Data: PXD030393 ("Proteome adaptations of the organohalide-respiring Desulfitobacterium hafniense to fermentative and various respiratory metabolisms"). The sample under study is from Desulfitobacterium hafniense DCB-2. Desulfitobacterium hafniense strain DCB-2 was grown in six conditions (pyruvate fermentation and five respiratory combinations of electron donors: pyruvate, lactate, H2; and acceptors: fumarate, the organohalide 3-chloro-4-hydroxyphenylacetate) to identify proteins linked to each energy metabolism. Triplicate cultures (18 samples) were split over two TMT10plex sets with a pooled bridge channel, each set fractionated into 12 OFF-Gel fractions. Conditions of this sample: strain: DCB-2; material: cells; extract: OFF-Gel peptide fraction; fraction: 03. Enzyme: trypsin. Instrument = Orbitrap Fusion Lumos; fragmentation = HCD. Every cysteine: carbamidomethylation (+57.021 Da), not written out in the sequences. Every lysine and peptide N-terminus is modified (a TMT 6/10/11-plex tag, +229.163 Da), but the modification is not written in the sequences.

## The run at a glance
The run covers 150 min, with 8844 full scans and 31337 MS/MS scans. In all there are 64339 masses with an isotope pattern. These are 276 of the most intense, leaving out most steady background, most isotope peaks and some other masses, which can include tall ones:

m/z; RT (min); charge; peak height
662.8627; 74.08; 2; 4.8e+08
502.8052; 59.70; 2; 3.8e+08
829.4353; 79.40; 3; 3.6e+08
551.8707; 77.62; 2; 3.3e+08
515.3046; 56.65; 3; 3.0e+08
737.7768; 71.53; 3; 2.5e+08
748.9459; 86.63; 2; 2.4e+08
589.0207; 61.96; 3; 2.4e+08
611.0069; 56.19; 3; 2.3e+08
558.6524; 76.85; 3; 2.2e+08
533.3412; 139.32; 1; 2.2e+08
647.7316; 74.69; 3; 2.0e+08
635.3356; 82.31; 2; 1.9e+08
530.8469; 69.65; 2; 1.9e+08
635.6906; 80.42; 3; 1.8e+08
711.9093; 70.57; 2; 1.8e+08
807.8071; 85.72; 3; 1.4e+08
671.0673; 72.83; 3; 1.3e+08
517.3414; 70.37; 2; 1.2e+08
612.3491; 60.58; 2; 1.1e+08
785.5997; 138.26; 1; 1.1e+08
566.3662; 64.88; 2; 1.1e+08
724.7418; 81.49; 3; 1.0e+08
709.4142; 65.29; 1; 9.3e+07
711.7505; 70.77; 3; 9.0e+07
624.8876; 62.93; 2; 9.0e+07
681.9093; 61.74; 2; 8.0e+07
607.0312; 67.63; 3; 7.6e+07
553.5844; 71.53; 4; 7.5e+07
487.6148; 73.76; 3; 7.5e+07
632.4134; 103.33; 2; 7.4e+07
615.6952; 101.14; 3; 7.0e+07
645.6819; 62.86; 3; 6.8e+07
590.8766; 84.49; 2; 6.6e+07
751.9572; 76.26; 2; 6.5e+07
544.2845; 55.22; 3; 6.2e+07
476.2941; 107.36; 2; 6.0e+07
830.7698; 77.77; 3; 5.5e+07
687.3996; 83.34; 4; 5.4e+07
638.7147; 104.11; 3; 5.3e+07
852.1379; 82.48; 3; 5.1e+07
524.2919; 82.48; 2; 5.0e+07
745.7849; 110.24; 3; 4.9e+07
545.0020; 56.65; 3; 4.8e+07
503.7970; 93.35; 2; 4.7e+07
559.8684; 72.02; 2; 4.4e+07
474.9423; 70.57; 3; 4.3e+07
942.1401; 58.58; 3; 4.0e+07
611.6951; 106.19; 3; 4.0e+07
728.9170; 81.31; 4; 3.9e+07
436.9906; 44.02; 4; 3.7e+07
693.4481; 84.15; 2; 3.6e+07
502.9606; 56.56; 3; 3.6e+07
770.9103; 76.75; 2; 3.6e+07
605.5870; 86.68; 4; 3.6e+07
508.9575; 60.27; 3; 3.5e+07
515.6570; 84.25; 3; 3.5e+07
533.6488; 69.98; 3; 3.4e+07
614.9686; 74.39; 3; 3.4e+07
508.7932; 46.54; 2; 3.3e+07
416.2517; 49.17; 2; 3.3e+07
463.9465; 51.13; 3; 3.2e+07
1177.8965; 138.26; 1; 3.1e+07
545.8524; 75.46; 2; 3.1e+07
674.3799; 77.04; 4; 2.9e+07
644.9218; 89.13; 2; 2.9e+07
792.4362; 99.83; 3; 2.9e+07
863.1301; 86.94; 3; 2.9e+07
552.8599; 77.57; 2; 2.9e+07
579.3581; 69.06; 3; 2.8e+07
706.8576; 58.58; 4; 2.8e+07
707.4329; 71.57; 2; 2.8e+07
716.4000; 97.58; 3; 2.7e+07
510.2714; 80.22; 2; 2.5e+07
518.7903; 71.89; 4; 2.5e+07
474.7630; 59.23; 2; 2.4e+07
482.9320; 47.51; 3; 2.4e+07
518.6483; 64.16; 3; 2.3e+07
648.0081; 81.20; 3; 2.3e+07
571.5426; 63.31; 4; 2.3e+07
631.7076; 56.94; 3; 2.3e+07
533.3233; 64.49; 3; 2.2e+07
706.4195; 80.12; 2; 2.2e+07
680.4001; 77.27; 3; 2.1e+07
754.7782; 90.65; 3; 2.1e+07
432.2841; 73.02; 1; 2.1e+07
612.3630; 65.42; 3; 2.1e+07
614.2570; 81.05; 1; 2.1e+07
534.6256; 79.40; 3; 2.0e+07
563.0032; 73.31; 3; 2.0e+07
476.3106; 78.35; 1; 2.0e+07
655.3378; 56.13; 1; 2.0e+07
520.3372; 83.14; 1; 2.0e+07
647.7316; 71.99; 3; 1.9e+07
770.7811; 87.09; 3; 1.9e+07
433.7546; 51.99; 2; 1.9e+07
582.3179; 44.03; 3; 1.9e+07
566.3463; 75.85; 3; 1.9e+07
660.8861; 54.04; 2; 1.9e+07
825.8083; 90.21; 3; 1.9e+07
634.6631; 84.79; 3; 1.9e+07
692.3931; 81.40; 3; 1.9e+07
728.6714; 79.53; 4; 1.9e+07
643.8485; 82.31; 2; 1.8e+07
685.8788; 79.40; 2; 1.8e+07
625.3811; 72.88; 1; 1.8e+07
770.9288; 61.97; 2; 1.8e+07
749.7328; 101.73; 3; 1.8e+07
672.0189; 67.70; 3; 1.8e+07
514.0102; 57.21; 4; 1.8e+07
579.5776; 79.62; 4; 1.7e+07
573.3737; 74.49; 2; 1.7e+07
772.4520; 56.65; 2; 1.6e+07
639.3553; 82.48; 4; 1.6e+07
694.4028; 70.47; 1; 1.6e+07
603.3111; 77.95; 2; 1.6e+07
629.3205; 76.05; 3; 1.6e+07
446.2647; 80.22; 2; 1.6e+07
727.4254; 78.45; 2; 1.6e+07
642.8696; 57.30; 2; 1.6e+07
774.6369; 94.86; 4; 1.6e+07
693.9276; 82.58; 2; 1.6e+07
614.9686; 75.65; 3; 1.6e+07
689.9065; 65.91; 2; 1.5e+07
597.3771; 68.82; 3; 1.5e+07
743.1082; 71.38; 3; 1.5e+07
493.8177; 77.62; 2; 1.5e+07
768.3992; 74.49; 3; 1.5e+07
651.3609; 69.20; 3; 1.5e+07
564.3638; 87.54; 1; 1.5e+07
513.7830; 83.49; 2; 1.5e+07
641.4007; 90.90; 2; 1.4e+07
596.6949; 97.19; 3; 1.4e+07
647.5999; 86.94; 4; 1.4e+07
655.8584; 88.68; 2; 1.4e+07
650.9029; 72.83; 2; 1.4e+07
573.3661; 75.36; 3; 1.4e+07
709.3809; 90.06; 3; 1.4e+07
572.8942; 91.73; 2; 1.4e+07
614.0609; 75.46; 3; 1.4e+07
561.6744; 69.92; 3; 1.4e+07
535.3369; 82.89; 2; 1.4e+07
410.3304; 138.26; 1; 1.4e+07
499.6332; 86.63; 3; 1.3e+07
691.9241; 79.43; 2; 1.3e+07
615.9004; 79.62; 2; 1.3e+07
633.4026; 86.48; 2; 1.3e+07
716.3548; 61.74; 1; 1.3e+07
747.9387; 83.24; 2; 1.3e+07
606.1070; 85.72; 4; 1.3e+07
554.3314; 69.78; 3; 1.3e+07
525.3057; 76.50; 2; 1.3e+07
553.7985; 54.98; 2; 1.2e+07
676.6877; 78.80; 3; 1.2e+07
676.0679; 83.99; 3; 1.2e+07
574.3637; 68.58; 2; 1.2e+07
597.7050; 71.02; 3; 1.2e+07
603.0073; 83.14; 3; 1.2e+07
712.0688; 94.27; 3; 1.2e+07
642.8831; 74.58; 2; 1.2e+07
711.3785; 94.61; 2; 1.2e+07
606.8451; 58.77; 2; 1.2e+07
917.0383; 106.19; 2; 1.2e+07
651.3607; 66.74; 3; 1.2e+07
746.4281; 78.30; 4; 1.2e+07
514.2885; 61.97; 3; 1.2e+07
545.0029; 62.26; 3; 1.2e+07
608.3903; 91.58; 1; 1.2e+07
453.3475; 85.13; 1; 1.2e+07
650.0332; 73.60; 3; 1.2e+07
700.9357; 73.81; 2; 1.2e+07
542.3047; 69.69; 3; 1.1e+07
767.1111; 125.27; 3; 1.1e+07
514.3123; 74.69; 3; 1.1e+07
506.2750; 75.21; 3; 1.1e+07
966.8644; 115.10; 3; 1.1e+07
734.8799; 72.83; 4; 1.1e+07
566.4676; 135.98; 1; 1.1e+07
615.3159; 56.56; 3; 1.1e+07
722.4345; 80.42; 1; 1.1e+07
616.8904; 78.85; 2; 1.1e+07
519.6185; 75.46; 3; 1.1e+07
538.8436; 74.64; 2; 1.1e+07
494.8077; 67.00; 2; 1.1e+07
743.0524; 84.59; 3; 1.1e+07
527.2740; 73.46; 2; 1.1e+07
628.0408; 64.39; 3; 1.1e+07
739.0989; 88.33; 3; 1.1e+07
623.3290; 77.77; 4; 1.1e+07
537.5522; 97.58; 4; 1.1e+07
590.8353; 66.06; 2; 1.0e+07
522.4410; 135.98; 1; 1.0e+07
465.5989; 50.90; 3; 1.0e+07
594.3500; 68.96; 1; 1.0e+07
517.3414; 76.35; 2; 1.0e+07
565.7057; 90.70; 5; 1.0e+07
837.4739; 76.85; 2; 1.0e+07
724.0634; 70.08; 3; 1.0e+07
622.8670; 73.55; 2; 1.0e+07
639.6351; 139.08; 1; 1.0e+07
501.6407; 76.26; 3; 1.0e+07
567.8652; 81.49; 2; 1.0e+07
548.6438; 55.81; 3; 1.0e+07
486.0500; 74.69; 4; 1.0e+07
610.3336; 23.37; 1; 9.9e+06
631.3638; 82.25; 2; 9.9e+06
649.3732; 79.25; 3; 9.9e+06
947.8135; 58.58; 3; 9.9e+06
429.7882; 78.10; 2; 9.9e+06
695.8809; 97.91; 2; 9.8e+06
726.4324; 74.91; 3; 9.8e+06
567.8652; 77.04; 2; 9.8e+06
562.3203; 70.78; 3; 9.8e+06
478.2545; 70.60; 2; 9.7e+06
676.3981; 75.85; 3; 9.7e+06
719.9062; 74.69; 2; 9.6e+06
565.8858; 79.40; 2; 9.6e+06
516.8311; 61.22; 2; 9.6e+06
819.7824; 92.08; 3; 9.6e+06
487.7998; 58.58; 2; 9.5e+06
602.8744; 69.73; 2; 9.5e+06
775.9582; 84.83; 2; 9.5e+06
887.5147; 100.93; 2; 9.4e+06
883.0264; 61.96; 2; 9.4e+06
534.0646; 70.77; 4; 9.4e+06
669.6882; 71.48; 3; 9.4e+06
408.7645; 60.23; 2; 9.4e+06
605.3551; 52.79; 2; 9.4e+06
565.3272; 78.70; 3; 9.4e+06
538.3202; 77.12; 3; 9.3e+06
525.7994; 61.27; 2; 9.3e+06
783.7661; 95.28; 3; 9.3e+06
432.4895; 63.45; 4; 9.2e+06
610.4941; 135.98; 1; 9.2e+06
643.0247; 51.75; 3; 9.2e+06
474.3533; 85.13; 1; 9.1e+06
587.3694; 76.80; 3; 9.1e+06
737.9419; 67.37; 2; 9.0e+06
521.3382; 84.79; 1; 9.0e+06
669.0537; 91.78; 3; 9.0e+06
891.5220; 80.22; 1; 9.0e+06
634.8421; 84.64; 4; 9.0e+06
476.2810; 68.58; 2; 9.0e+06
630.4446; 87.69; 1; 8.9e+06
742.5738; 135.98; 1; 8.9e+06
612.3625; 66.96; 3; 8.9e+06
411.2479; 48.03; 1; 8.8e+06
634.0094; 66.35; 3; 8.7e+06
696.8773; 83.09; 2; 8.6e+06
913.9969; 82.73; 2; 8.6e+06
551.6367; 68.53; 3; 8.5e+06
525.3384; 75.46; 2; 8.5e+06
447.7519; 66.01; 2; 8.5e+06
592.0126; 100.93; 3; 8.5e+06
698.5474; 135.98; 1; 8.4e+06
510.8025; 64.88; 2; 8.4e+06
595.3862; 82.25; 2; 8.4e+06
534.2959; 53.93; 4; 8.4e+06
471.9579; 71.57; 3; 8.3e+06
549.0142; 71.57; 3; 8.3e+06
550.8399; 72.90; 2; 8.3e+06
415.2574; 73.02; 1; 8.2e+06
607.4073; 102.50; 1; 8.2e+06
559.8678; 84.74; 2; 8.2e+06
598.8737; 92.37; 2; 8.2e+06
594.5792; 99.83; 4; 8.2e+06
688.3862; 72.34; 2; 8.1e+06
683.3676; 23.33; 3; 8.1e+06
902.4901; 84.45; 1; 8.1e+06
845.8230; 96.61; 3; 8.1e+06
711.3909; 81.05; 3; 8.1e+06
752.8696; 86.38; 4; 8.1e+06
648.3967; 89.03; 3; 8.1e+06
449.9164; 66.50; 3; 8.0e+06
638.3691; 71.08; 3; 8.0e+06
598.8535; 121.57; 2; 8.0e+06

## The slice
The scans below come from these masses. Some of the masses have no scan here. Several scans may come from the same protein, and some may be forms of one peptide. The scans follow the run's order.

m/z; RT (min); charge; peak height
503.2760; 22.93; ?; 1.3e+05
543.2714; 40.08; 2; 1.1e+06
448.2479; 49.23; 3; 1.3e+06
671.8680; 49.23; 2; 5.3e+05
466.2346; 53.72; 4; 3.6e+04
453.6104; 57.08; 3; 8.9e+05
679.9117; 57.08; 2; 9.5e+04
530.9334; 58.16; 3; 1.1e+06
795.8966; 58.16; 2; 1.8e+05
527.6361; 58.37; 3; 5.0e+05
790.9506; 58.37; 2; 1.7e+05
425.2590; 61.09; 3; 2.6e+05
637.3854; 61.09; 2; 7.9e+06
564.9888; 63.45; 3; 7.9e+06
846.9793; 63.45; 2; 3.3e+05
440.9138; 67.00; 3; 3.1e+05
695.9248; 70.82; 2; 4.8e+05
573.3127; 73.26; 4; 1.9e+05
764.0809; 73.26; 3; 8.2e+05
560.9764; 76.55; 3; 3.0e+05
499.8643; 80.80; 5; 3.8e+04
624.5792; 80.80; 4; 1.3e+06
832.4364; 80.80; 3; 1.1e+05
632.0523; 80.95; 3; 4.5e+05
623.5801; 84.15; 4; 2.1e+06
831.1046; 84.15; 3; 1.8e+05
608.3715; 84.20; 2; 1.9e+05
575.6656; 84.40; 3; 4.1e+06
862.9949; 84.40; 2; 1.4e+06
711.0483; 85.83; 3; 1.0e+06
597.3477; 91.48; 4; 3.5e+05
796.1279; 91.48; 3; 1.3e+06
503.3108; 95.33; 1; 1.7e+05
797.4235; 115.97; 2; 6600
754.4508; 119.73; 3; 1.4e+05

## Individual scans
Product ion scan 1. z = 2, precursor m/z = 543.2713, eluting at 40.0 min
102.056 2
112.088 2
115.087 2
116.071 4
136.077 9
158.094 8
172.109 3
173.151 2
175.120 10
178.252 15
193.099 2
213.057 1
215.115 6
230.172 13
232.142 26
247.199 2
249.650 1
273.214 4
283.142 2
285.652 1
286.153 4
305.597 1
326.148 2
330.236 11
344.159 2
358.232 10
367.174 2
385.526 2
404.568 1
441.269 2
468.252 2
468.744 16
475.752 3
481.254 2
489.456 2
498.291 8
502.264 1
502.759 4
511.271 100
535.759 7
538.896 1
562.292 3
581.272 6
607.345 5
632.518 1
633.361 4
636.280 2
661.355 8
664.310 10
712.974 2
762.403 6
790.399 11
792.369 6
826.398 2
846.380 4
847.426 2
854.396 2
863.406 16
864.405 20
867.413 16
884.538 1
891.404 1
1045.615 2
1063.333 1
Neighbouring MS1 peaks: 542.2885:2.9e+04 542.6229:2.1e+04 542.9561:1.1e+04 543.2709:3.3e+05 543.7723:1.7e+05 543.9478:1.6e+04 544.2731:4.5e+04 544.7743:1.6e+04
Best candidate: QM(+15.99)GYEGR
P(correct): 98%
Alternative assignments: none close
From: Citryl-CoA lyase (Dhaf_3086, B8G048)
Annotated peaks:
102.056  imm. E
112.088  imm. R-NH3
136.077  imm. Y
158.094  y1-NH3
175.120  y1
215.115  y2-NH3
230.172  tag ion
232.142  y2
330.236  a1
344.159  y3-NH3
358.232  b1
441.269  b2-CH4SO
498.291  b3-CH4SO
511.271  precursor-CH4SO^2
562.292  b3
581.272  y5
661.355  b4-CH4SO
664.310  y6-CH4SO
790.399  b5-CH4SO
826.398  a5
847.426  b6-CH4SO
854.396  b5

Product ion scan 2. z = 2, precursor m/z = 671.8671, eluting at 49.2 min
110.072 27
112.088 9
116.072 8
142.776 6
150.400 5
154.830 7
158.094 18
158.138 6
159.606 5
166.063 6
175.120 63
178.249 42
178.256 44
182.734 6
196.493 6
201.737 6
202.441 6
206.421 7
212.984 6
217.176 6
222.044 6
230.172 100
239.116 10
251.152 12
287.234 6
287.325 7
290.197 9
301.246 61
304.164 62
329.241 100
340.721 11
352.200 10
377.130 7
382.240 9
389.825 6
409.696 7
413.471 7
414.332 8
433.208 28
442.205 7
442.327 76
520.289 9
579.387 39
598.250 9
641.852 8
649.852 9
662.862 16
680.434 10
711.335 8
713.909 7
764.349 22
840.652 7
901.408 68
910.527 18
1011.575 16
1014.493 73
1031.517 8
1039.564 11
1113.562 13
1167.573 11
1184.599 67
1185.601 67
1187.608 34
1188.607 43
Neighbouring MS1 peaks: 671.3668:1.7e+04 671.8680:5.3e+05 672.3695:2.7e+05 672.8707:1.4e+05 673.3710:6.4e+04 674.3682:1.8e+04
Best candidate: VIHTTEEER
P(correct): 99%
Alternative assignments: none close
From: ABC transporter related (Dhaf_4261, B8FUJ6)
Annotated peaks:
110.072  imm. H
112.088  imm. R-NH3
158.094  y1-NH3
175.120  y1
230.172  tag ion
239.116  internal HT
251.152  internal IH
301.246  a1
304.164  y2
329.241  b1
340.721  b4^2
352.200  internal IHT
382.240  b5-H2O^2
414.332  a2
433.208  y3
442.205  y7-H2O^2
442.327  b2
520.289  b7^2
579.387  b3
662.862  precursor-H2O^2
680.434  b4
764.349  y6
901.408  y7
910.527  b6
1011.575  a7
1014.493  y8
1039.564  b7

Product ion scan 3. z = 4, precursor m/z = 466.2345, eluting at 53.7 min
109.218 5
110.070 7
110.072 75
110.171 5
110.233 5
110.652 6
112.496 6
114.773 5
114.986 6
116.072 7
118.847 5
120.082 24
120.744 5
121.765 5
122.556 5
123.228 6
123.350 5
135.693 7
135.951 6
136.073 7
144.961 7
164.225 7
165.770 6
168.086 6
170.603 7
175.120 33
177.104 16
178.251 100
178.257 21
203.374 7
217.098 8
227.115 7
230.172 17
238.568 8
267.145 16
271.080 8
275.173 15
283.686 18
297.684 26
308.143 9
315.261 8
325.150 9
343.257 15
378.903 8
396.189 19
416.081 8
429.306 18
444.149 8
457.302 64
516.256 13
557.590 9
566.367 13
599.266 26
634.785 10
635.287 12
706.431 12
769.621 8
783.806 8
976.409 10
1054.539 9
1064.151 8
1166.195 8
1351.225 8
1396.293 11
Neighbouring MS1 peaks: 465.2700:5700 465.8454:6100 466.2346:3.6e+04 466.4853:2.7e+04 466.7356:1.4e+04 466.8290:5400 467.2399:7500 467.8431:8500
Best candidate: LNHAGFSDEESRDR
P(correct): 99%
Alternative assignments: none close
From: Activator of Hsp90 ATPase 1 family protein (Dhaf_2892, B8FYJ2)
Annotated peaks:
110.072  imm. H
120.082  imm. F
175.120  y1
230.172  tag ion
267.145  y4^2
297.684  b3^2
315.261  a1
343.257  b1
396.189  y6^2
429.306  a2
457.302  b2
516.256  y4-NH3
566.367  a3
599.266  y10^2
634.785  y11^2
635.287  y11^2 isotope
976.409  y8-NH3

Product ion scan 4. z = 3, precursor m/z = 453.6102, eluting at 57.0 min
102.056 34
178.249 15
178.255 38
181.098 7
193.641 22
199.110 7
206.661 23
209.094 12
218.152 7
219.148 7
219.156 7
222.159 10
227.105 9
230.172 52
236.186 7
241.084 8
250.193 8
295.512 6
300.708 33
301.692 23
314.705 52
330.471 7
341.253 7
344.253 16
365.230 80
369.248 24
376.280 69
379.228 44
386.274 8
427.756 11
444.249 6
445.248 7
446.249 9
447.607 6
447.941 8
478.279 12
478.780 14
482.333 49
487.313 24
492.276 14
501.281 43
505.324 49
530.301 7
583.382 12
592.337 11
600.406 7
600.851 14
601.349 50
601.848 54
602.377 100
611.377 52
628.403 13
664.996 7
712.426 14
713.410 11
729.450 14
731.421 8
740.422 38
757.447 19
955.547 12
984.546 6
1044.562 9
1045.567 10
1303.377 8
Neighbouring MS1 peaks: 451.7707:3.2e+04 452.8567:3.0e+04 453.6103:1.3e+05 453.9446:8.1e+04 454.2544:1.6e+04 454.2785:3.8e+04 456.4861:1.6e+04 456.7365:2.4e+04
Best candidate: RIEEPEK
P(correct): 98%
Alternative assignments: none close
From: OmpA/MotB domain protein (Dhaf_4200, B8FTW5)
Annotated peaks:
102.056  imm. E
193.641  b1^2
199.110  internal EP-CO
209.094  internal EP-H2O
227.105  internal EP
230.172  tag ion
301.692  y3^2
314.705  b3^2
376.280  y1
379.228  b4^2
386.274  b1
427.756  b5^2
447.607  precursor-H2O^3
447.941  precursor-H2O^3 isotope
482.333  b2-NH3
487.313  y2-H2O
492.276  b6^2
505.324  y2
600.406  a3
602.377  y3
611.377  b3-NH3
628.403  b3
713.410  y4-H2O
729.450  a4
731.421  y4
740.422  b4-NH3
757.447  b4
955.547  y6-H2O

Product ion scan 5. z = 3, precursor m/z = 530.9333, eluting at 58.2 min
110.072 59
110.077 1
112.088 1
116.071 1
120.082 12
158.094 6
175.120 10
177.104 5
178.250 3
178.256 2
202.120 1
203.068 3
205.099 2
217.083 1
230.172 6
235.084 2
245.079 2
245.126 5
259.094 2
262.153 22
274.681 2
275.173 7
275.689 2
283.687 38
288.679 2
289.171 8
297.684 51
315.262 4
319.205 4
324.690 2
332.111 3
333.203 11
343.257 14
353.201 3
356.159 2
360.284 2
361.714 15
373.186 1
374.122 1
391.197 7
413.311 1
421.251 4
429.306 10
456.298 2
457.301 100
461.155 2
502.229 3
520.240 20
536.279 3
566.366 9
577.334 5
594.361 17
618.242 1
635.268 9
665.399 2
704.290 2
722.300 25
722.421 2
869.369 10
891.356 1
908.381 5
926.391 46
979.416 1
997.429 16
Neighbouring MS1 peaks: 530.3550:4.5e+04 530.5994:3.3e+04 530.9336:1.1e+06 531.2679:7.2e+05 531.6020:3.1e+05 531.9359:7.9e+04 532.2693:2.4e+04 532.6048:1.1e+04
Relative to scan 3, the neutral mass is about 271.13 Da lighter. Shared peaks include that scan's b1, b2, b3^2 and y1.
Best candidate: LNHAGFSDEESR
P(correct): 99%
Alternative assignments: none close
From: Activator of Hsp90 ATPase 1 family protein (Dhaf_2892, B8FYJ2)
Annotated peaks:
110.072  imm. H
112.088  imm. R-NH3
120.082  imm. F
158.094  y1-NH3
175.120  y1
177.104  internal GF-CO
203.068  internal SD
205.099  internal GF
217.083  internal ES
230.172  tag ion
245.079  internal DE
245.126  y2-NH3
259.094  internal EE
262.153  y2
288.679  b3-H2O^2
289.171  b3-NH3^2
297.684  b3^2
315.262  a1
324.690  b4-NH3^2
332.111  internal SDE
333.203  b4^2
343.257  b1
353.201  b5-NH3^2
361.714  b5^2
373.186  y3-H2O
374.122  internal DEE
391.197  y3
429.306  a2
457.301  b2
461.155  internal SDEE
502.229  y4-H2O
520.240  y4
536.279  b8^2
566.366  a3
577.334  b3-NH3
594.361  b3
618.242  y5-NH3
635.268  y5
665.399  b4
704.290  y6-H2O
722.300  y6
722.421  b5
869.369  y7
908.381  y8-H2O
926.391  y8
979.416  y9-H2O
997.429  y9

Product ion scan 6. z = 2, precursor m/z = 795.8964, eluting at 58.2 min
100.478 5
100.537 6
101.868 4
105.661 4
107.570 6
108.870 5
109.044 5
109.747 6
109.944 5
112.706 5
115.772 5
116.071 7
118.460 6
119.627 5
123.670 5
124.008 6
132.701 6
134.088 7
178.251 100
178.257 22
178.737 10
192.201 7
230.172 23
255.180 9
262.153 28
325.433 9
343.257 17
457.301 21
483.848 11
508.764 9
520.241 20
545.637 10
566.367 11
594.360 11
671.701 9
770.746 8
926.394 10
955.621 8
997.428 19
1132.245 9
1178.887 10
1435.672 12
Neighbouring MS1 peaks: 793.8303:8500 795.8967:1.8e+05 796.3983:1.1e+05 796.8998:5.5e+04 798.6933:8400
The same neutral mass as scan 5, in a different charge state and at about the same time. Recurring here: that scan's b1, b2, b3, y2, y4, y8 and y9.
Best candidate: LNHAGFSDEESR
P(correct): 99%
Alternative assignments: none close
From: Activator of Hsp90 ATPase 1 family protein (Dhaf_2892, B8FYJ2)
Annotated peaks:
230.172  tag ion
262.153  y2
343.257  b1
457.301  b2
520.241  y4
566.367  a3
594.360  b3
926.394  y8
997.428  y9

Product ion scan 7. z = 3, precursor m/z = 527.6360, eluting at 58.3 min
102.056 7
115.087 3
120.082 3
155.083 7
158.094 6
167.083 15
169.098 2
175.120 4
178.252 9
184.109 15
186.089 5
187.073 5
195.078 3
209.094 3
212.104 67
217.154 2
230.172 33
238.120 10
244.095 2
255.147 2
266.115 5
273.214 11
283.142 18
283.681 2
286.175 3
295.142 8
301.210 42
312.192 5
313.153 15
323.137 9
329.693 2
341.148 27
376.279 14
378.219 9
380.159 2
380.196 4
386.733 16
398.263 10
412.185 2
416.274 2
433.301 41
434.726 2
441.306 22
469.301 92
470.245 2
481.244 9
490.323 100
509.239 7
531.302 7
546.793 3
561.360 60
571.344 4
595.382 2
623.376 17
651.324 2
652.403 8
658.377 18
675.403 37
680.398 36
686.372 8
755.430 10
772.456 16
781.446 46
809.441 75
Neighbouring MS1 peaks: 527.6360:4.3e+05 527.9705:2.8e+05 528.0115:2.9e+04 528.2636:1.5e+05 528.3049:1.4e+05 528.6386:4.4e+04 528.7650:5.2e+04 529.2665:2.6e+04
Best candidate: APAPGGEPNAGGK
P(correct): 99%
Alternative assignments: none close
From: Extracellular ligand-binding receptor (Dhaf_4926, B8G0I4)
Annotated peaks:
102.056  imm. E
155.083  internal PG
158.094  internal NA-CO
169.098  internal PA
184.109  internal PN-CO
186.089  internal NA
187.073  internal GE
212.104  internal PN
217.154  y2^2
230.172  tag ion
244.095  internal GGE
273.214  a1
283.142  internal PNA
301.210  b1
323.137  internal EPN-H2O
329.693  y5-NH3^2
341.148  internal EPN
376.279  y1
378.219  y6-NH3^2
380.196  internal PAPGG
386.733  y6^2
398.263  b2
412.185  internal EPNA
416.274  y2-NH3
433.301  y2
441.306  a3
469.301  b3
490.323  y3
509.239  internal PAPGGE
561.360  y4
595.382  a5
623.376  b5
652.403  a6
658.377  y5-NH3
675.403  y5
680.398  b6
755.430  y6-NH3
772.456  y6
781.446  a7
809.441  b7

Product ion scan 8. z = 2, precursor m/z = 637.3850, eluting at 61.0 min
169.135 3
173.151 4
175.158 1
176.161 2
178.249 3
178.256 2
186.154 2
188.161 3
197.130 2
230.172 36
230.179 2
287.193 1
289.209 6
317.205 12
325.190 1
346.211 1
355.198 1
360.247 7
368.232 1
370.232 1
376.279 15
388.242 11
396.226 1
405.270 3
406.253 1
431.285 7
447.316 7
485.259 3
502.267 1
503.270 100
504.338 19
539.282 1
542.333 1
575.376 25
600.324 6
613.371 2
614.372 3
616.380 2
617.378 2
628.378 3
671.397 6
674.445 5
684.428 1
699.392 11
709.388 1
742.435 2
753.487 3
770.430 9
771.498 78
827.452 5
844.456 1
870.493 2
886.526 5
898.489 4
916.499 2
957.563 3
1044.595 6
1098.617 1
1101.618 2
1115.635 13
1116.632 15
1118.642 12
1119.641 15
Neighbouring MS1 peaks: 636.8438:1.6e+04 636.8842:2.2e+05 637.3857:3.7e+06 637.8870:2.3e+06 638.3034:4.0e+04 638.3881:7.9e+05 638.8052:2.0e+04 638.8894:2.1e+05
Best candidate: SADPVAGAK
P(correct): 99%
Alternative assignments: none close
From: Large ribosomal subunit protein uL10 (rplJ, B8G1V2)
Annotated peaks:
169.135  internal PV-CO
197.130  internal PV
230.172  tag ion
289.209  a1
317.205  b1
325.190  internal PVAG
360.247  a2
370.232  b2-H2O
376.279  y1
388.242  b2
396.226  internal PVAGA
447.316  y2
485.259  b3-H2O
503.270  b3
504.338  y3
575.376  y4
600.324  b4
628.378  precursor-H2O^2
671.397  a5
674.445  y5
699.392  b5
742.435  a6
770.430  b6
771.498  y6
827.452  b7
870.493  a8
886.526  y7
898.489  b8
957.563  y8

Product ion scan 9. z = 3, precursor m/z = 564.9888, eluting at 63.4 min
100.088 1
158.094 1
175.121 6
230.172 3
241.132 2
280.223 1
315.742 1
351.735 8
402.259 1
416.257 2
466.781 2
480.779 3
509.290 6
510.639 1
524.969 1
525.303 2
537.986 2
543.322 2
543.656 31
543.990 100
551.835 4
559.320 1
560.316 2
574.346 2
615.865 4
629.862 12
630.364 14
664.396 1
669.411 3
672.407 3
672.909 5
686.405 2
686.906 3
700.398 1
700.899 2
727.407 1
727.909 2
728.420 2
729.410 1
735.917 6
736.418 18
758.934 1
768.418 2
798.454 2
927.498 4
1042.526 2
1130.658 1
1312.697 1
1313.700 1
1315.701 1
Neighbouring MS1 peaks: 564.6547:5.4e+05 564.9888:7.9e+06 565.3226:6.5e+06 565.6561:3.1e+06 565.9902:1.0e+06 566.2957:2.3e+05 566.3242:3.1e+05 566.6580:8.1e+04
Best candidate: KDEEGLQIM(+15.99)R
P(correct): 90%
Alternative assignments: none close
From: NADPH-dependent FMN reductase (Dhaf_2588, B8FVA6)
Annotated peaks:
158.094  y1-NH3
175.121  y1
230.172  tag ion
351.735  b2^2
416.257  b3^2
480.779  b4^2
509.290  b5^2
543.656  precursor-CH4SO^3
559.320  precursor-NH3^3
629.862  b7^2
630.364  b7^2 isotope
669.411  y6-CH4SO
686.405  b8^2
798.454  y7-CH4SO
927.498  y8-CH4SO
1042.526  y9-CH4SO
1130.658  b6

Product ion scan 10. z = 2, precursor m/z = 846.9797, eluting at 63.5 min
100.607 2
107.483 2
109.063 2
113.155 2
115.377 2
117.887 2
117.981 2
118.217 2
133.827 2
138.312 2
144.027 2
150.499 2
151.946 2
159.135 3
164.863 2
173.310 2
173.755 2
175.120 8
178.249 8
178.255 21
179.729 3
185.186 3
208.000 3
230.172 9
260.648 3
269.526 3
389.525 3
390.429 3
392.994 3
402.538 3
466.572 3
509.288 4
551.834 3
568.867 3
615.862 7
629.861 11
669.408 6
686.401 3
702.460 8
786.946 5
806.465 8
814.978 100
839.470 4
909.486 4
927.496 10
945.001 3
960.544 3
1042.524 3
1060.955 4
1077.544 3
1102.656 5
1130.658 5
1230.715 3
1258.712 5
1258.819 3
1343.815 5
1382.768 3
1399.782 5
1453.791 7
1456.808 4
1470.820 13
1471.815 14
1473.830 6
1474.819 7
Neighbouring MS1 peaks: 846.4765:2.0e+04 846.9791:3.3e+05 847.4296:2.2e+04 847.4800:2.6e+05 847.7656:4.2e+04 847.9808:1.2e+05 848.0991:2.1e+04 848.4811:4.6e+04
Same neutral mass as scan 9, at another charge and at about the same time. Recurring here: that scan's b5^2, b6, b7^2, b8^2 and y1.
Best candidate: KDEEGLQIM(+15.99)R
P(correct): 90%
Alternative assignments: none close
From: NADPH-dependent FMN reductase (Dhaf_2588, B8FVA6)
Annotated peaks:
175.120  y1
230.172  tag ion
509.288  b5^2
629.861  b7^2
669.408  y6-CH4SO
686.401  b8^2
702.460  b2
814.978  precursor-CH4SO^2
927.496  y8-CH4SO
960.544  b4
1042.524  y9-CH4SO
1102.656  a6
1130.658  b6
1230.715  a7
1258.712  b7

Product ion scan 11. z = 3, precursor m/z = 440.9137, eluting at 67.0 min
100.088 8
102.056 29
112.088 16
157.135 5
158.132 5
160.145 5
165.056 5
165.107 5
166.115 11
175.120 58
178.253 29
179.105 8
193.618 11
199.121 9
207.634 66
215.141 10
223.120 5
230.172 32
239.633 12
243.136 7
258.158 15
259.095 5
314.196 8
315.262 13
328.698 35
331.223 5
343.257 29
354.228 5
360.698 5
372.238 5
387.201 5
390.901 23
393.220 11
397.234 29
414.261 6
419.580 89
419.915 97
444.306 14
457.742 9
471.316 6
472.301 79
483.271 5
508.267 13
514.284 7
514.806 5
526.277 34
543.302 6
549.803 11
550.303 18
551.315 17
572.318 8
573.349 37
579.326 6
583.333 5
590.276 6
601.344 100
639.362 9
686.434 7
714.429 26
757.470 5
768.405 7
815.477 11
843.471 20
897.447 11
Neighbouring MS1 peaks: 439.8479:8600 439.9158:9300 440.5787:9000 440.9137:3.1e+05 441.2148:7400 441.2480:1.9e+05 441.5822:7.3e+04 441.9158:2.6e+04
Best candidate: LEELEM(+15.99)RR
P(correct): 99%
Alternative assignments: none close
From: Citryl-CoA lyase (Dhaf_3086, B8G048)
Annotated peaks:
102.056  imm. E
112.088  imm. R-NH3
166.115  y2^2
175.120  y1
207.634  y3-CH4SO^2
230.172  tag ion
239.633  y3^2
314.196  y2-NH3
315.262  a1
328.698  y5-CH4SO^2
331.223  y2
343.257  b1
360.698  y5^2
414.261  y3-CH4SO
419.580  precursor-CH4SO^3
419.915  precursor-CH4SO^3 isotope
444.306  a2
472.301  b2
543.302  y4-CH4SO
573.349  a3
583.333  b3-H2O
590.276  y4-NH3
601.344  b3
686.434  a4
714.429  b4
815.477  a5
843.471  b5

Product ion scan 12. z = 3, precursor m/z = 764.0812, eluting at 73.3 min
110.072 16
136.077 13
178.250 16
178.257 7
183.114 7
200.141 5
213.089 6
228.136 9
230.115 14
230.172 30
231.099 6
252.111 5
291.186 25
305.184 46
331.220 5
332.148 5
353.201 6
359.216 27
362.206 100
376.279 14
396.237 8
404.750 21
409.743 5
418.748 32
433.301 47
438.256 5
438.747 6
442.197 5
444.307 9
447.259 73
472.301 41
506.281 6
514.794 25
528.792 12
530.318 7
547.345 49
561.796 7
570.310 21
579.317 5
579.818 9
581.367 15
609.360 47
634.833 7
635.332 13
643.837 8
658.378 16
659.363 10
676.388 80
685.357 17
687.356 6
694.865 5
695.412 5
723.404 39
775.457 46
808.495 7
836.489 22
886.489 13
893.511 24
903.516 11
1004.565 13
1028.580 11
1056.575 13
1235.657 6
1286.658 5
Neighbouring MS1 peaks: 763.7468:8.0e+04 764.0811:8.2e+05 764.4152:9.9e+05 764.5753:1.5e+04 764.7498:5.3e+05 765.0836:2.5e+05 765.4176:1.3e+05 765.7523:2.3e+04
Best candidate: ELHNLGYTETQVENGK
P(correct): 99%
Alternative assignments: none close
From: Putative RNA methylase (Dhaf_3242, B8G1K8)
Annotated peaks:
110.072  imm. H
136.077  imm. Y
200.141  internal NL-CO
213.089  internal TE-H2O
228.136  internal NL
230.115  internal TQ
230.172  tag ion
231.099  internal TE
252.111  internal HN
305.184  b3^2
331.220  a1
332.148  internal TET
353.201  b4-H2O^2
359.216  b1
362.206  b4^2
376.279  y1
409.743  b5-H2O^2
418.748  b5^2
433.301  y2
438.256  b6-H2O^2
438.747  b6-NH3^2
444.307  a2
447.259  b6^2
472.301  b2
528.792  b7^2
530.318  y3-NH3
547.345  y3
570.310  b8-H2O^2
579.317  b8^2
581.367  a3
609.360  b3
634.833  b9-H2O^2
643.837  b9^2
658.378  y4-H2O
659.363  y4-NH3
676.388  y4
685.357  b10-H2O^2
695.412  a4
723.404  b4
775.457  y5
808.495  a5
836.489  b5
886.489  y6-NH3
893.511  b6
903.516  y6
1004.565  y7
1028.580  a7
1056.575  b7
1286.658  b9

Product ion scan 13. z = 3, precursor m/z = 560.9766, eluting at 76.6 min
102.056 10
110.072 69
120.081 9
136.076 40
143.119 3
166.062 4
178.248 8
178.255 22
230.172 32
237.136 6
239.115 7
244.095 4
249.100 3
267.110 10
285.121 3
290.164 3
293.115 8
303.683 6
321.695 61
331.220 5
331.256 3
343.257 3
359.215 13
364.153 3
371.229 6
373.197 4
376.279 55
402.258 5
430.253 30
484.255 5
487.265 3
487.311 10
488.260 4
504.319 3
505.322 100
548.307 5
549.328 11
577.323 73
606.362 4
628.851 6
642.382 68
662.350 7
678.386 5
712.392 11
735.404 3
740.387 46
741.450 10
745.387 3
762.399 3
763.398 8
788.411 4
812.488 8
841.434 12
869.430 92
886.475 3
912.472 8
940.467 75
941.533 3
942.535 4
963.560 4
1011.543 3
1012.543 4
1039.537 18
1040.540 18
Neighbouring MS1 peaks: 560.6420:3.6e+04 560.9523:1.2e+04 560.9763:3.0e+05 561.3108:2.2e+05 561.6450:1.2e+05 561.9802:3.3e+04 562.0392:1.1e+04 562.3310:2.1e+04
Best candidate: EAFYEAVHEK
P(correct): 99%
Alternative assignments: none close
From: Transcriptional regulator, TetR family (Dhaf_1709, B8FPU1)
Annotated peaks:
102.056  imm. E
110.072  imm. H
120.081  imm. F
136.076  imm. Y
230.172  tag ion
237.136  internal VH
239.115  internal HE-CO
249.100  internal HE-H2O
267.110  internal HE
293.115  internal YE
321.695  y3^2
331.220  a1
359.215  b1
364.153  internal YEA
371.229  y4^2
376.279  y1
402.258  a2
430.253  b2
487.311  y2-H2O
505.322  y2
549.328  a3
577.323  b3
642.382  y3
712.392  a4
740.387  b4
741.450  y4
812.488  y5
841.434  a5
869.430  b5
912.472  a6
940.467  b6
941.533  y6
1011.543  a7
1039.537  b7
1040.540  b7 isotope

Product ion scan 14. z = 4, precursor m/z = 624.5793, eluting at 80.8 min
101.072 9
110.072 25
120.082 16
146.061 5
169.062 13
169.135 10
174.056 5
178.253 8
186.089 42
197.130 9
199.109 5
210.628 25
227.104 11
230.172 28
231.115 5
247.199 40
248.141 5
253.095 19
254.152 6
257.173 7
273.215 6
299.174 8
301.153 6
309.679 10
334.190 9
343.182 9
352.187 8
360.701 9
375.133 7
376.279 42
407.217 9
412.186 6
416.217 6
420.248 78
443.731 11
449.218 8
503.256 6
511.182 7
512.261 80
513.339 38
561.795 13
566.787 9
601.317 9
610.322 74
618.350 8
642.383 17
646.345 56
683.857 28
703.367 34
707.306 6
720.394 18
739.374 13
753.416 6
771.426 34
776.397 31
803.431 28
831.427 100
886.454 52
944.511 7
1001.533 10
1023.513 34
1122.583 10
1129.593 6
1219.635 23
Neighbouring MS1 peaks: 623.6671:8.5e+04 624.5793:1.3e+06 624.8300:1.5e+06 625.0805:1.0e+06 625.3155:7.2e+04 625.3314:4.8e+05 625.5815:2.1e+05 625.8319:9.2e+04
Best candidate: W(+3.99)PEGQIGQFPVHDEEHK
P(correct): 90%
Alternative assignments: none close
From: Uroporphyrinogen decarboxylase (URO-D) domain-containing protein (Dhaf_4610, B8FXL0)
Annotated peaks:
101.072  imm. Q
110.072  imm. H
120.082  imm. F
169.135  internal PV-CO
186.089  internal GQ
197.130  internal PV
199.109  internal PE-CO
227.104  internal PE
230.172  tag ion
253.095  internal HD
257.173  y2^2
299.174  internal GQI
334.190  internal PVH
376.279  y1
407.217  y8^3
412.186  internal PEGQ
420.248  b1
443.731  y5^2
449.218  internal PVHD
503.256  y6-H2O^2
511.182  internal HDEE
512.261  y6^2
513.339  y2
561.795  y7^2
601.317  y8-H2O^2
610.322  y8^2
618.350  a3
642.383  y3
646.345  b3
683.857  y9^2
703.367  b4
707.306  internal PVHDEE
739.374  y10-NH3^2
753.416  y4-H2O
771.426  y4
776.397  y11^2
803.431  a5
831.427  b5
886.454  y5
944.511  b6
1001.533  b7
1023.513  y6
1122.583  y7
1129.593  b8
1219.635  y8

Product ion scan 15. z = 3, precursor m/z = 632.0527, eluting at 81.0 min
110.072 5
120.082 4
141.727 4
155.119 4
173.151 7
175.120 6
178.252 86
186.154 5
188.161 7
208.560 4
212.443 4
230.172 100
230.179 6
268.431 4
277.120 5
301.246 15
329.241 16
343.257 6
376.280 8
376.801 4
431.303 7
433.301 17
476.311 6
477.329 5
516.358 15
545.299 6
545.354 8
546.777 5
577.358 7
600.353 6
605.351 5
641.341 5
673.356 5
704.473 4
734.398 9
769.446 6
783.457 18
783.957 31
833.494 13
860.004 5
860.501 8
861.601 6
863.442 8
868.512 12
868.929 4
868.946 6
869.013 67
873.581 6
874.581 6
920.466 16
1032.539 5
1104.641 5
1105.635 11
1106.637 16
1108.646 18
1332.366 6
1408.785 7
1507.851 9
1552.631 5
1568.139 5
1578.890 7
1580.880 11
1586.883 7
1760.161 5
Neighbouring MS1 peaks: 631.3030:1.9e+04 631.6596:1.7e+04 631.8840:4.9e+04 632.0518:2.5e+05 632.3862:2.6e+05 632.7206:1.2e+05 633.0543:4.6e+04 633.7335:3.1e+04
Best candidate: VFEEEGLAKGK
P(correct): 99%
Alternative assignments: none close
From: Citryl-CoA lyase (Dhaf_3086, B8G048)
Annotated peaks:
120.082  imm. F
230.172  tag ion
301.246  a1
329.241  b1
376.280  y1
431.303  y4^2
433.301  y2
476.311  b2
516.358  y6^2
577.358  a3
605.351  b3
734.398  b4
783.457  y10^2
783.957  y10^2 isotope
861.601  y4
863.442  b5
920.466  b6

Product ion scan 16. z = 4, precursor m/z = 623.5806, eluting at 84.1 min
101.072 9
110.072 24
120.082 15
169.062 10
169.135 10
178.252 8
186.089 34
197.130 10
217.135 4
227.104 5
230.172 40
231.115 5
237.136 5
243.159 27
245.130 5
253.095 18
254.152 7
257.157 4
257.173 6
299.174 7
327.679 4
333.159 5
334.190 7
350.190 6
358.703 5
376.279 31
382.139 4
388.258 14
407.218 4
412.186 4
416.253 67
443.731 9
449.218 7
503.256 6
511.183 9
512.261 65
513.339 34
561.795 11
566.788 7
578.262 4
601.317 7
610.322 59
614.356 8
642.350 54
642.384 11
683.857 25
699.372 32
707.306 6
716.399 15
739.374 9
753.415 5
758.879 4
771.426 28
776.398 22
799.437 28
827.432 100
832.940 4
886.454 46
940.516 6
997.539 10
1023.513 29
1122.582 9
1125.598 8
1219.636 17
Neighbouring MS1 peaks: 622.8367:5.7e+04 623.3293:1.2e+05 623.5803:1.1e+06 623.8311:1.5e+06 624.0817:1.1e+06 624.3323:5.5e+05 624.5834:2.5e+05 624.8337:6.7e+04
Compared with scan 14, the neutral mass is about 3.99 Da lighter. Recurring here: that scan's y6^2, y7, y7^2, y8, y8^2, y8^3, y9^2 and y11^2. Shifted by that mass: that scan's b1 to 416.253, b3 to 642.350, b4 to 699.372, b5 to 827.432, b6 to 940.516.
Best candidate: WPEGQIGQFPVHDEEHK
P(correct): 99%
Alternative assignments: none close
From: Uroporphyrinogen decarboxylase (URO-D) domain-containing protein (Dhaf_4610, B8FXL0)
Annotated peaks:
101.072  imm. Q
110.072  imm. H
120.082  imm. F
169.135  internal PV-CO
186.089  internal GQ
197.130  internal PV
217.135  internal FP-CO
227.104  internal PE
230.172  tag ion
237.136  internal VH
245.130  internal FP
253.095  internal HD
257.173  y2^2
299.174  internal GQI
333.159  internal GQF
334.190  internal PVH
376.279  y1
382.139  internal HDE
388.258  a1
407.218  y8^3
412.186  internal PEGQ
416.253  b1
443.731  y5^2
449.218  internal PVHD
503.256  y6-H2O^2
511.183  internal HDEE
512.261  y6^2
513.339  y2
561.795  y7^2
578.262  internal PVHDE
601.317  y8-H2O^2
610.322  y8^2
614.356  a3
642.350  b3
642.384  y3
683.857  y9^2
699.372  b4
707.306  internal PVHDEE
739.374  y10-NH3^2
753.415  y4-H2O
771.426  y4
776.398  y11^2
799.437  a5
827.432  b5
832.940  y12^2
886.454  y5
940.516  b6
997.539  b7
1023.513  y6
1122.582  y7
1125.598  b8
1219.636  y8

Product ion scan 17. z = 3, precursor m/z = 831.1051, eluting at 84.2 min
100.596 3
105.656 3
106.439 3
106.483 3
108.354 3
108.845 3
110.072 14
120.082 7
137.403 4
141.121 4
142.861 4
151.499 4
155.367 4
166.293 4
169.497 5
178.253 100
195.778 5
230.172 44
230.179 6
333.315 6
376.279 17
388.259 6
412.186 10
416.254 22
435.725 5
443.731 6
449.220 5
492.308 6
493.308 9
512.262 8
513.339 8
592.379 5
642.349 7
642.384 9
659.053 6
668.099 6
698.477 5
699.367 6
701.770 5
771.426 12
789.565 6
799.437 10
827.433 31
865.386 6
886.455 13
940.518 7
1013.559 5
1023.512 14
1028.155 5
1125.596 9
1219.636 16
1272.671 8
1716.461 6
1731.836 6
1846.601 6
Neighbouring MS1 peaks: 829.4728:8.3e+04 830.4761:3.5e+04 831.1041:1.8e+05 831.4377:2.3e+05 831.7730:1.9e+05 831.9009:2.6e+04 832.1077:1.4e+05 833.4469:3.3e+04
Same neutral mass as scan 16, in a different charge state and at about the same time. Shared peaks include scan 16's y2, y3, y4, y5, y5^2, y6, y6^2 and y8.
Best candidate: WPEGQIGQFPVHDEEHK
P(correct): 99%
Alternative assignments: none close
From: Uroporphyrinogen decarboxylase (URO-D) domain-containing protein (Dhaf_4610, B8FXL0)
Annotated peaks:
110.072  imm. H
120.082  imm. F
230.172  tag ion
376.279  y1
388.259  a1
412.186  internal PEGQ
416.254  b1
443.731  y5^2
449.220  internal PVHD
512.262  y6^2
513.339  y2
642.349  b3
642.384  y3
699.367  b4
771.426  y4
799.437  a5
827.433  b5
886.455  y5
940.518  b6
1023.512  y6
1125.596  b8
1219.636  y8
1272.671  b9

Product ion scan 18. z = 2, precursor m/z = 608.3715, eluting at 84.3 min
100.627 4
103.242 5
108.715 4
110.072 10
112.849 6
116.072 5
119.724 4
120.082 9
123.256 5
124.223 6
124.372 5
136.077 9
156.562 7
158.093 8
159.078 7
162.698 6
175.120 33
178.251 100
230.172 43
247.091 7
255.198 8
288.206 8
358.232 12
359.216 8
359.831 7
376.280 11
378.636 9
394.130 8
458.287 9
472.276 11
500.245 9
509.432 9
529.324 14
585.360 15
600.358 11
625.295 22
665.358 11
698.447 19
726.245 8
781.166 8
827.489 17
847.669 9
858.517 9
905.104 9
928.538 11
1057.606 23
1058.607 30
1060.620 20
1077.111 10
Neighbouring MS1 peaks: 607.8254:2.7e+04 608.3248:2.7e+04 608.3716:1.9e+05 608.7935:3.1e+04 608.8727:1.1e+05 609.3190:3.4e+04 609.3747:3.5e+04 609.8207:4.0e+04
Best candidate: QNLLETIR
P(correct): 99%
Alternative assignments: none close
From: Uroporphyrinogen decarboxylase (URO-D) domain-containing protein (Dhaf_4610, B8FXL0)
Annotated peaks:
158.093  y1-NH3
175.120  y1
230.172  tag ion
288.206  y2
358.232  b1
472.276  b2
585.360  b3
698.447  b4
827.489  b5
858.517  y7
928.538  b6

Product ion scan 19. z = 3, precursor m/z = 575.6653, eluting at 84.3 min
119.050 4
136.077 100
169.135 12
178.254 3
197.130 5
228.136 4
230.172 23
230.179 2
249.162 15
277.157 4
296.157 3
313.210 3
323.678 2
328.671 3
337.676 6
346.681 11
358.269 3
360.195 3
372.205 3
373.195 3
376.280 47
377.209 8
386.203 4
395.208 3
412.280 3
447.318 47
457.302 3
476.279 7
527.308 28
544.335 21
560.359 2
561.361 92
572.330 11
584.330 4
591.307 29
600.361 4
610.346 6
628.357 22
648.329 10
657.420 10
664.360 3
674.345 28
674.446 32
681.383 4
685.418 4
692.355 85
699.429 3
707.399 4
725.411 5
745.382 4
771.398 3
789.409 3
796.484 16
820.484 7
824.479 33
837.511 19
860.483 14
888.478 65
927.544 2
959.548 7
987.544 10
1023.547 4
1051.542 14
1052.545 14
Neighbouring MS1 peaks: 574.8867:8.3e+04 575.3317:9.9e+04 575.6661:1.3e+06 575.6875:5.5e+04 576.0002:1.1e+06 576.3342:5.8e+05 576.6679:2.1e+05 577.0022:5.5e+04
Best candidate: M(+15.99)VDTPVYLNAK
P(correct): 99%
Alternative assignments: none close
From: Citryl-CoA lyase (Dhaf_3086, B8G048)
Annotated peaks:
136.077  imm. Y
169.135  internal PV-CO
197.130  internal PV
228.136  internal LN
230.172  tag ion
249.162  internal YL-CO
277.157  internal YL
358.269  y1-H2O
360.195  internal PVY
376.280  y1
377.209  b1
412.280  b2-CH4SO
447.318  y2
476.279  b2
527.308  b3-CH4SO
544.335  y3-NH3
561.361  y3
591.307  b3
628.357  b4-CH4SO
657.420  y4-NH3
664.360  a4
674.345  b4-H2O
674.446  y4
692.355  b4
725.411  b5-CH4SO
771.398  b5-H2O
789.409  b5
820.484  y5-NH3
824.479  b6-CH4SO
837.511  y5
860.483  a6
888.478  b6
987.544  b7-CH4SO
1023.547  a7
1051.542  b7
1052.545  b7 isotope

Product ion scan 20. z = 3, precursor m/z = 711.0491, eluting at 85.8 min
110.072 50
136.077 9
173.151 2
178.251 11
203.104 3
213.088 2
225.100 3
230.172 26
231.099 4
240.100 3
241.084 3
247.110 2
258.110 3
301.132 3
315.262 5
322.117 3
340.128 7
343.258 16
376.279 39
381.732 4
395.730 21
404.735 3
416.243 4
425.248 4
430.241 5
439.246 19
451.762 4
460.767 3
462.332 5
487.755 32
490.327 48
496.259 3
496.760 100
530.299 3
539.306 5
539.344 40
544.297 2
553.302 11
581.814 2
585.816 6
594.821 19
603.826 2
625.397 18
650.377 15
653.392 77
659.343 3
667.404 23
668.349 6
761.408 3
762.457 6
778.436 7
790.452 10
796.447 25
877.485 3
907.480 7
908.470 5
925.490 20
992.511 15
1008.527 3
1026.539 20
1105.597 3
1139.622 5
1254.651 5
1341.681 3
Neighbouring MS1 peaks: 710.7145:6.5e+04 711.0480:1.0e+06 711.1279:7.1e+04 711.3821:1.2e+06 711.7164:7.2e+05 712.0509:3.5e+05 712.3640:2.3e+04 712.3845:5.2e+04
Best candidate: LFYHSDLTEEQYK
P(correct): 99%
Alternative assignments: none close
From: Periplasmic binding protein (Dhaf_4265, B8FUK0)
Annotated peaks:
110.072  imm. H
136.077  imm. Y
203.104  internal TE-CO
213.088  internal TE-H2O
225.100  internal HS
230.172  tag ion
231.099  internal TE
240.100  internal EQ-H2O
258.110  internal EQ
301.132  internal YH
315.262  a1
322.117  internal HSD-H2O
340.128  internal HSD
343.258  b1
376.279  y1
395.730  b4^2
430.241  b5-H2O^2
439.246  b5^2
462.332  a2
487.755  b6-H2O^2
490.327  b2
496.760  b6^2
539.344  y2
544.297  b7-H2O^2
553.302  b7^2
594.821  b8-H2O^2
603.826  b8^2
625.397  a3
650.377  y3-NH3
653.392  b3
659.343  b9-H2O^2
667.404  y3
668.349  b9^2
762.457  a4
778.436  y4-H2O
790.452  b4
796.447  y4
877.485  b5
907.480  y5-H2O
908.470  y5-NH3
925.490  y5
992.511  b6
1008.527  y6-H2O
1026.539  y6
1105.597  b7
1139.622  y7
1254.651  y8
1341.681  y9

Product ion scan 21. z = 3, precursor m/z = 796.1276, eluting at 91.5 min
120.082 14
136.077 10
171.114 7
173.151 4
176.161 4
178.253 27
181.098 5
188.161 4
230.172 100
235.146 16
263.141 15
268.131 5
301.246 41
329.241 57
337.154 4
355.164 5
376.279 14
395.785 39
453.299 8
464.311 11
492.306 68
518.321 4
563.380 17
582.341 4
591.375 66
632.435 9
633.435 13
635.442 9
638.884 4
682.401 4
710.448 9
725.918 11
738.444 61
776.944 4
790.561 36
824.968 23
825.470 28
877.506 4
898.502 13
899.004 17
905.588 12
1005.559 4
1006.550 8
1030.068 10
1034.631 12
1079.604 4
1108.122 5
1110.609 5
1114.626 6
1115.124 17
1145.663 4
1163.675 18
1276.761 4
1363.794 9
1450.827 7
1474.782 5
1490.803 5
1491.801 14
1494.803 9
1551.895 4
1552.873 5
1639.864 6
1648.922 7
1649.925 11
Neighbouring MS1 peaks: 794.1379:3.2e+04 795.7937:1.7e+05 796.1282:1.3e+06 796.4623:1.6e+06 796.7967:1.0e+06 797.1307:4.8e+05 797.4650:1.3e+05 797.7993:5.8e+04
Best candidate: VYVFPTSSIEEDGKK
P(correct): 99%
Alternative assignments: none close
From: HipA-like C-terminal domain-containing protein (Dhaf_4948, B8G0K5)
Annotated peaks:
120.082  imm. F
136.077  imm. Y
230.172  tag ion
235.146  internal YV-CO
263.141  internal YV
301.246  a1
329.241  b1
376.279  y1
395.785  y3^2
453.299  y4^2
464.311  a2
492.306  b2
563.380  a3
582.341  y6^2
591.375  b3
638.884  y7^2
682.401  y8^2
710.448  a4
725.918  y9^2
738.444  b4
790.561  y3
824.968  y11^2
825.470  y11^2 isotope
898.502  y12^2
899.004  y12^2 isotope
905.588  y4
1034.631  y5
1110.609  b8
1145.663  y6-H2O
1163.675  y6
1276.761  y7
1363.794  y8
1450.827  y9
1648.922  y11
1649.925  y11 isotope

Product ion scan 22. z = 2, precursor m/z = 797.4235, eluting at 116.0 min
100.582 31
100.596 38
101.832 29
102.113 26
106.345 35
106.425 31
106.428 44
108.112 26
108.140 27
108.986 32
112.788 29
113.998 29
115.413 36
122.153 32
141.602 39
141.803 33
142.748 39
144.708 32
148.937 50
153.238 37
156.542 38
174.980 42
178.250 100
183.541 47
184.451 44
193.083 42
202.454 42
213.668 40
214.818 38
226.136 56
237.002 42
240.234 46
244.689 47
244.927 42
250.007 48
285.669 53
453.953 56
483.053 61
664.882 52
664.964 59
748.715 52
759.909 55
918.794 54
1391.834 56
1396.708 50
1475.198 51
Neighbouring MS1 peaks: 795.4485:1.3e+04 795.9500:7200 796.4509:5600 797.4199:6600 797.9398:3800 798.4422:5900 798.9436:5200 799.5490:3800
Best candidate: unassigned

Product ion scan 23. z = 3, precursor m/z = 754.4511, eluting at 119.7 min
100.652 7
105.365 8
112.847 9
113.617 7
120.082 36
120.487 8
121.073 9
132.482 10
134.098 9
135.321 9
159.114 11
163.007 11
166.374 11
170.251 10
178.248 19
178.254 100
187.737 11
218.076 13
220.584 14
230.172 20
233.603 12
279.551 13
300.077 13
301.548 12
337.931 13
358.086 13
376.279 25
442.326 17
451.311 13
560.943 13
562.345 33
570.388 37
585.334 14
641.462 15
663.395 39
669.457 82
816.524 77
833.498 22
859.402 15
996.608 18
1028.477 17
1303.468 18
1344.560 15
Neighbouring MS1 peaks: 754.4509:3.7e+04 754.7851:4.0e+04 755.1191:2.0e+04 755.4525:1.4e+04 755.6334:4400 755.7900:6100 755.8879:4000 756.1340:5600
Best candidate: LVQVFPTISVDGLTGEK
P(correct): 99%
Alternative assignments: none close
From: Extracellular ligand-binding receptor (Dhaf_4926, B8G0I4)
Annotated peaks:
120.082  imm. F
230.172  tag ion
376.279  y1
442.326  b2
562.345  y3
570.388  b3
641.462  a4
663.395  y4
669.457  b4
816.524  b5
833.498  y6
996.608  b7-H2O

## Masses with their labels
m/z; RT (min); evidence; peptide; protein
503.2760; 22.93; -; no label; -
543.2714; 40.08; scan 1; QM(+15.99)GYEGR; Citryl-CoA lyase (B8G048)
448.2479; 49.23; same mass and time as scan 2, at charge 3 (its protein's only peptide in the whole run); VIHTTEEER; ABC transporter related (B8FUJ6) (rests on one peptide)
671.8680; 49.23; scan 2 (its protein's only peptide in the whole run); VIHTTEEER; ABC transporter related (B8FUJ6) (rests on one peptide)
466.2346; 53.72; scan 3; LNHAGFSDEESRDR; Activator of Hsp90 ATPase 1 family protein (B8FYJ2)
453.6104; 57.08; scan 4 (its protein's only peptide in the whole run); RIEEPEK; OmpA/MotB domain protein (B8FTW5) (rests on one peptide)
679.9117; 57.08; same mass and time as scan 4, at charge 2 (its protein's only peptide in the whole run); RIEEPEK; OmpA/MotB domain protein (B8FTW5) (rests on one peptide)
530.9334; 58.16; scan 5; LNHAGFSDEESR; Activator of Hsp90 ATPase 1 family protein (B8FYJ2)
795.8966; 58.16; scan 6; LNHAGFSDEESR; Activator of Hsp90 ATPase 1 family protein (B8FYJ2)
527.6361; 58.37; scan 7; APAPGGEPNAGGK; Extracellular ligand-binding receptor (B8G0I4)
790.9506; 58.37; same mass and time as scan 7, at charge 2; APAPGGEPNAGGK; Extracellular ligand-binding receptor (B8G0I4)
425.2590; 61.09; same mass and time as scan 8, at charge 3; SADPVAGAK; rplJ
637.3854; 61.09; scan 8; SADPVAGAK; rplJ
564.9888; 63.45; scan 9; KDEEGLQIM(+15.99)R; NADPH-dependent FMN reductase (B8FVA6)
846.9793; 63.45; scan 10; KDEEGLQIM(+15.99)R; NADPH-dependent FMN reductase (B8FVA6)
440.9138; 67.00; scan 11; LEELEM(+15.99)RR; Citryl-CoA lyase (B8G048)
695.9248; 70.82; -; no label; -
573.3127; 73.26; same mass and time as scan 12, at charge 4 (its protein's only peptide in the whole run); ELHNLGYTETQVENGK; Putative RNA methylase (B8G1K8) (rests on one peptide)
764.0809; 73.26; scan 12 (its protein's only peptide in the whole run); ELHNLGYTETQVENGK; Putative RNA methylase (B8G1K8) (rests on one peptide)
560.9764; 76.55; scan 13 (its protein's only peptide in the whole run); EAFYEAVHEK; Transcriptional regulator, TetR family (B8FPU1) (rests on one peptide)
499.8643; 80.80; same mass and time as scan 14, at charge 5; W(+3.99)PEGQIGQFPVHDEEHK; Uroporphyrinogen decarboxylase (URO-D) domain-containing protein (B8FXL0)
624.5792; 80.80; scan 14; W(+3.99)PEGQIGQFPVHDEEHK; Uroporphyrinogen decarboxylase (URO-D) domain-containing protein (B8FXL0)
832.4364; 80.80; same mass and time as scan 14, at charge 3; W(+3.99)PEGQIGQFPVHDEEHK; Uroporphyrinogen decarboxylase (URO-D) domain-containing protein (B8FXL0)
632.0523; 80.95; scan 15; VFEEEGLAKGK; Citryl-CoA lyase (B8G048)
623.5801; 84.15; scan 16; WPEGQIGQFPVHDEEHK; Uroporphyrinogen decarboxylase (URO-D) domain-containing protein (B8FXL0)
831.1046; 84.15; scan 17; WPEGQIGQFPVHDEEHK; Uroporphyrinogen decarboxylase (URO-D) domain-containing protein (B8FXL0)
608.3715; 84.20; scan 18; QNLLETIR; Uroporphyrinogen decarboxylase (URO-D) domain-containing protein (B8FXL0)
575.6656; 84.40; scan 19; M(+15.99)VDTPVYLNAK; Citryl-CoA lyase (B8G048)
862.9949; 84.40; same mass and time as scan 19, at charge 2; M(+15.99)VDTPVYLNAK; Citryl-CoA lyase (B8G048)
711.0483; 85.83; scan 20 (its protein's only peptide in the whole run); LFYHSDLTEEQYK; Periplasmic binding protein (B8FUK0) (rests on one peptide)
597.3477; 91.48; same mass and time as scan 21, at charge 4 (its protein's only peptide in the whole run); VYVFPTSSIEEDGKK; HipA-like C-terminal domain-containing protein (B8G0K5) (rests on one peptide)
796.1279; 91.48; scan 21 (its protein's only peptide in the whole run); VYVFPTSSIEEDGKK; HipA-like C-terminal domain-containing protein (B8G0K5) (rests on one peptide)
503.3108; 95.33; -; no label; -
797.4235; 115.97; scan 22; no label; -
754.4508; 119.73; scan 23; LVQVFPTISVDGLTGEK; Extracellular ligand-binding receptor (B8G0I4)

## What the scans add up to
- Scans 1, 11, 15 and 19: 4 peptides of Citryl-CoA lyase (Dhaf_3086, B8G048). These scans cover residues 108-115, 213-219, 250-260 and 269-279 of its 295 residues.
- Scans 3, 5 and 6: 2 peptides of Activator of Hsp90 ATPase 1 family protein (Dhaf_2892, B8FYJ2). These scans cover residues 119-132 of its 154 residues.
- Scans 7 and 23: 2 peptides of Extracellular ligand-binding receptor (Dhaf_4926, B8G0I4). These scans cover residues 27-39 and 353-369 of its 396 residues.
- Scans 14, 16, 17 and 18: 2 peptides of Uroporphyrinogen decarboxylase (URO-D) domain-containing protein (Dhaf_4610, B8FXL0). These scans cover residues 6-13 and 55-71 of its 325 residues.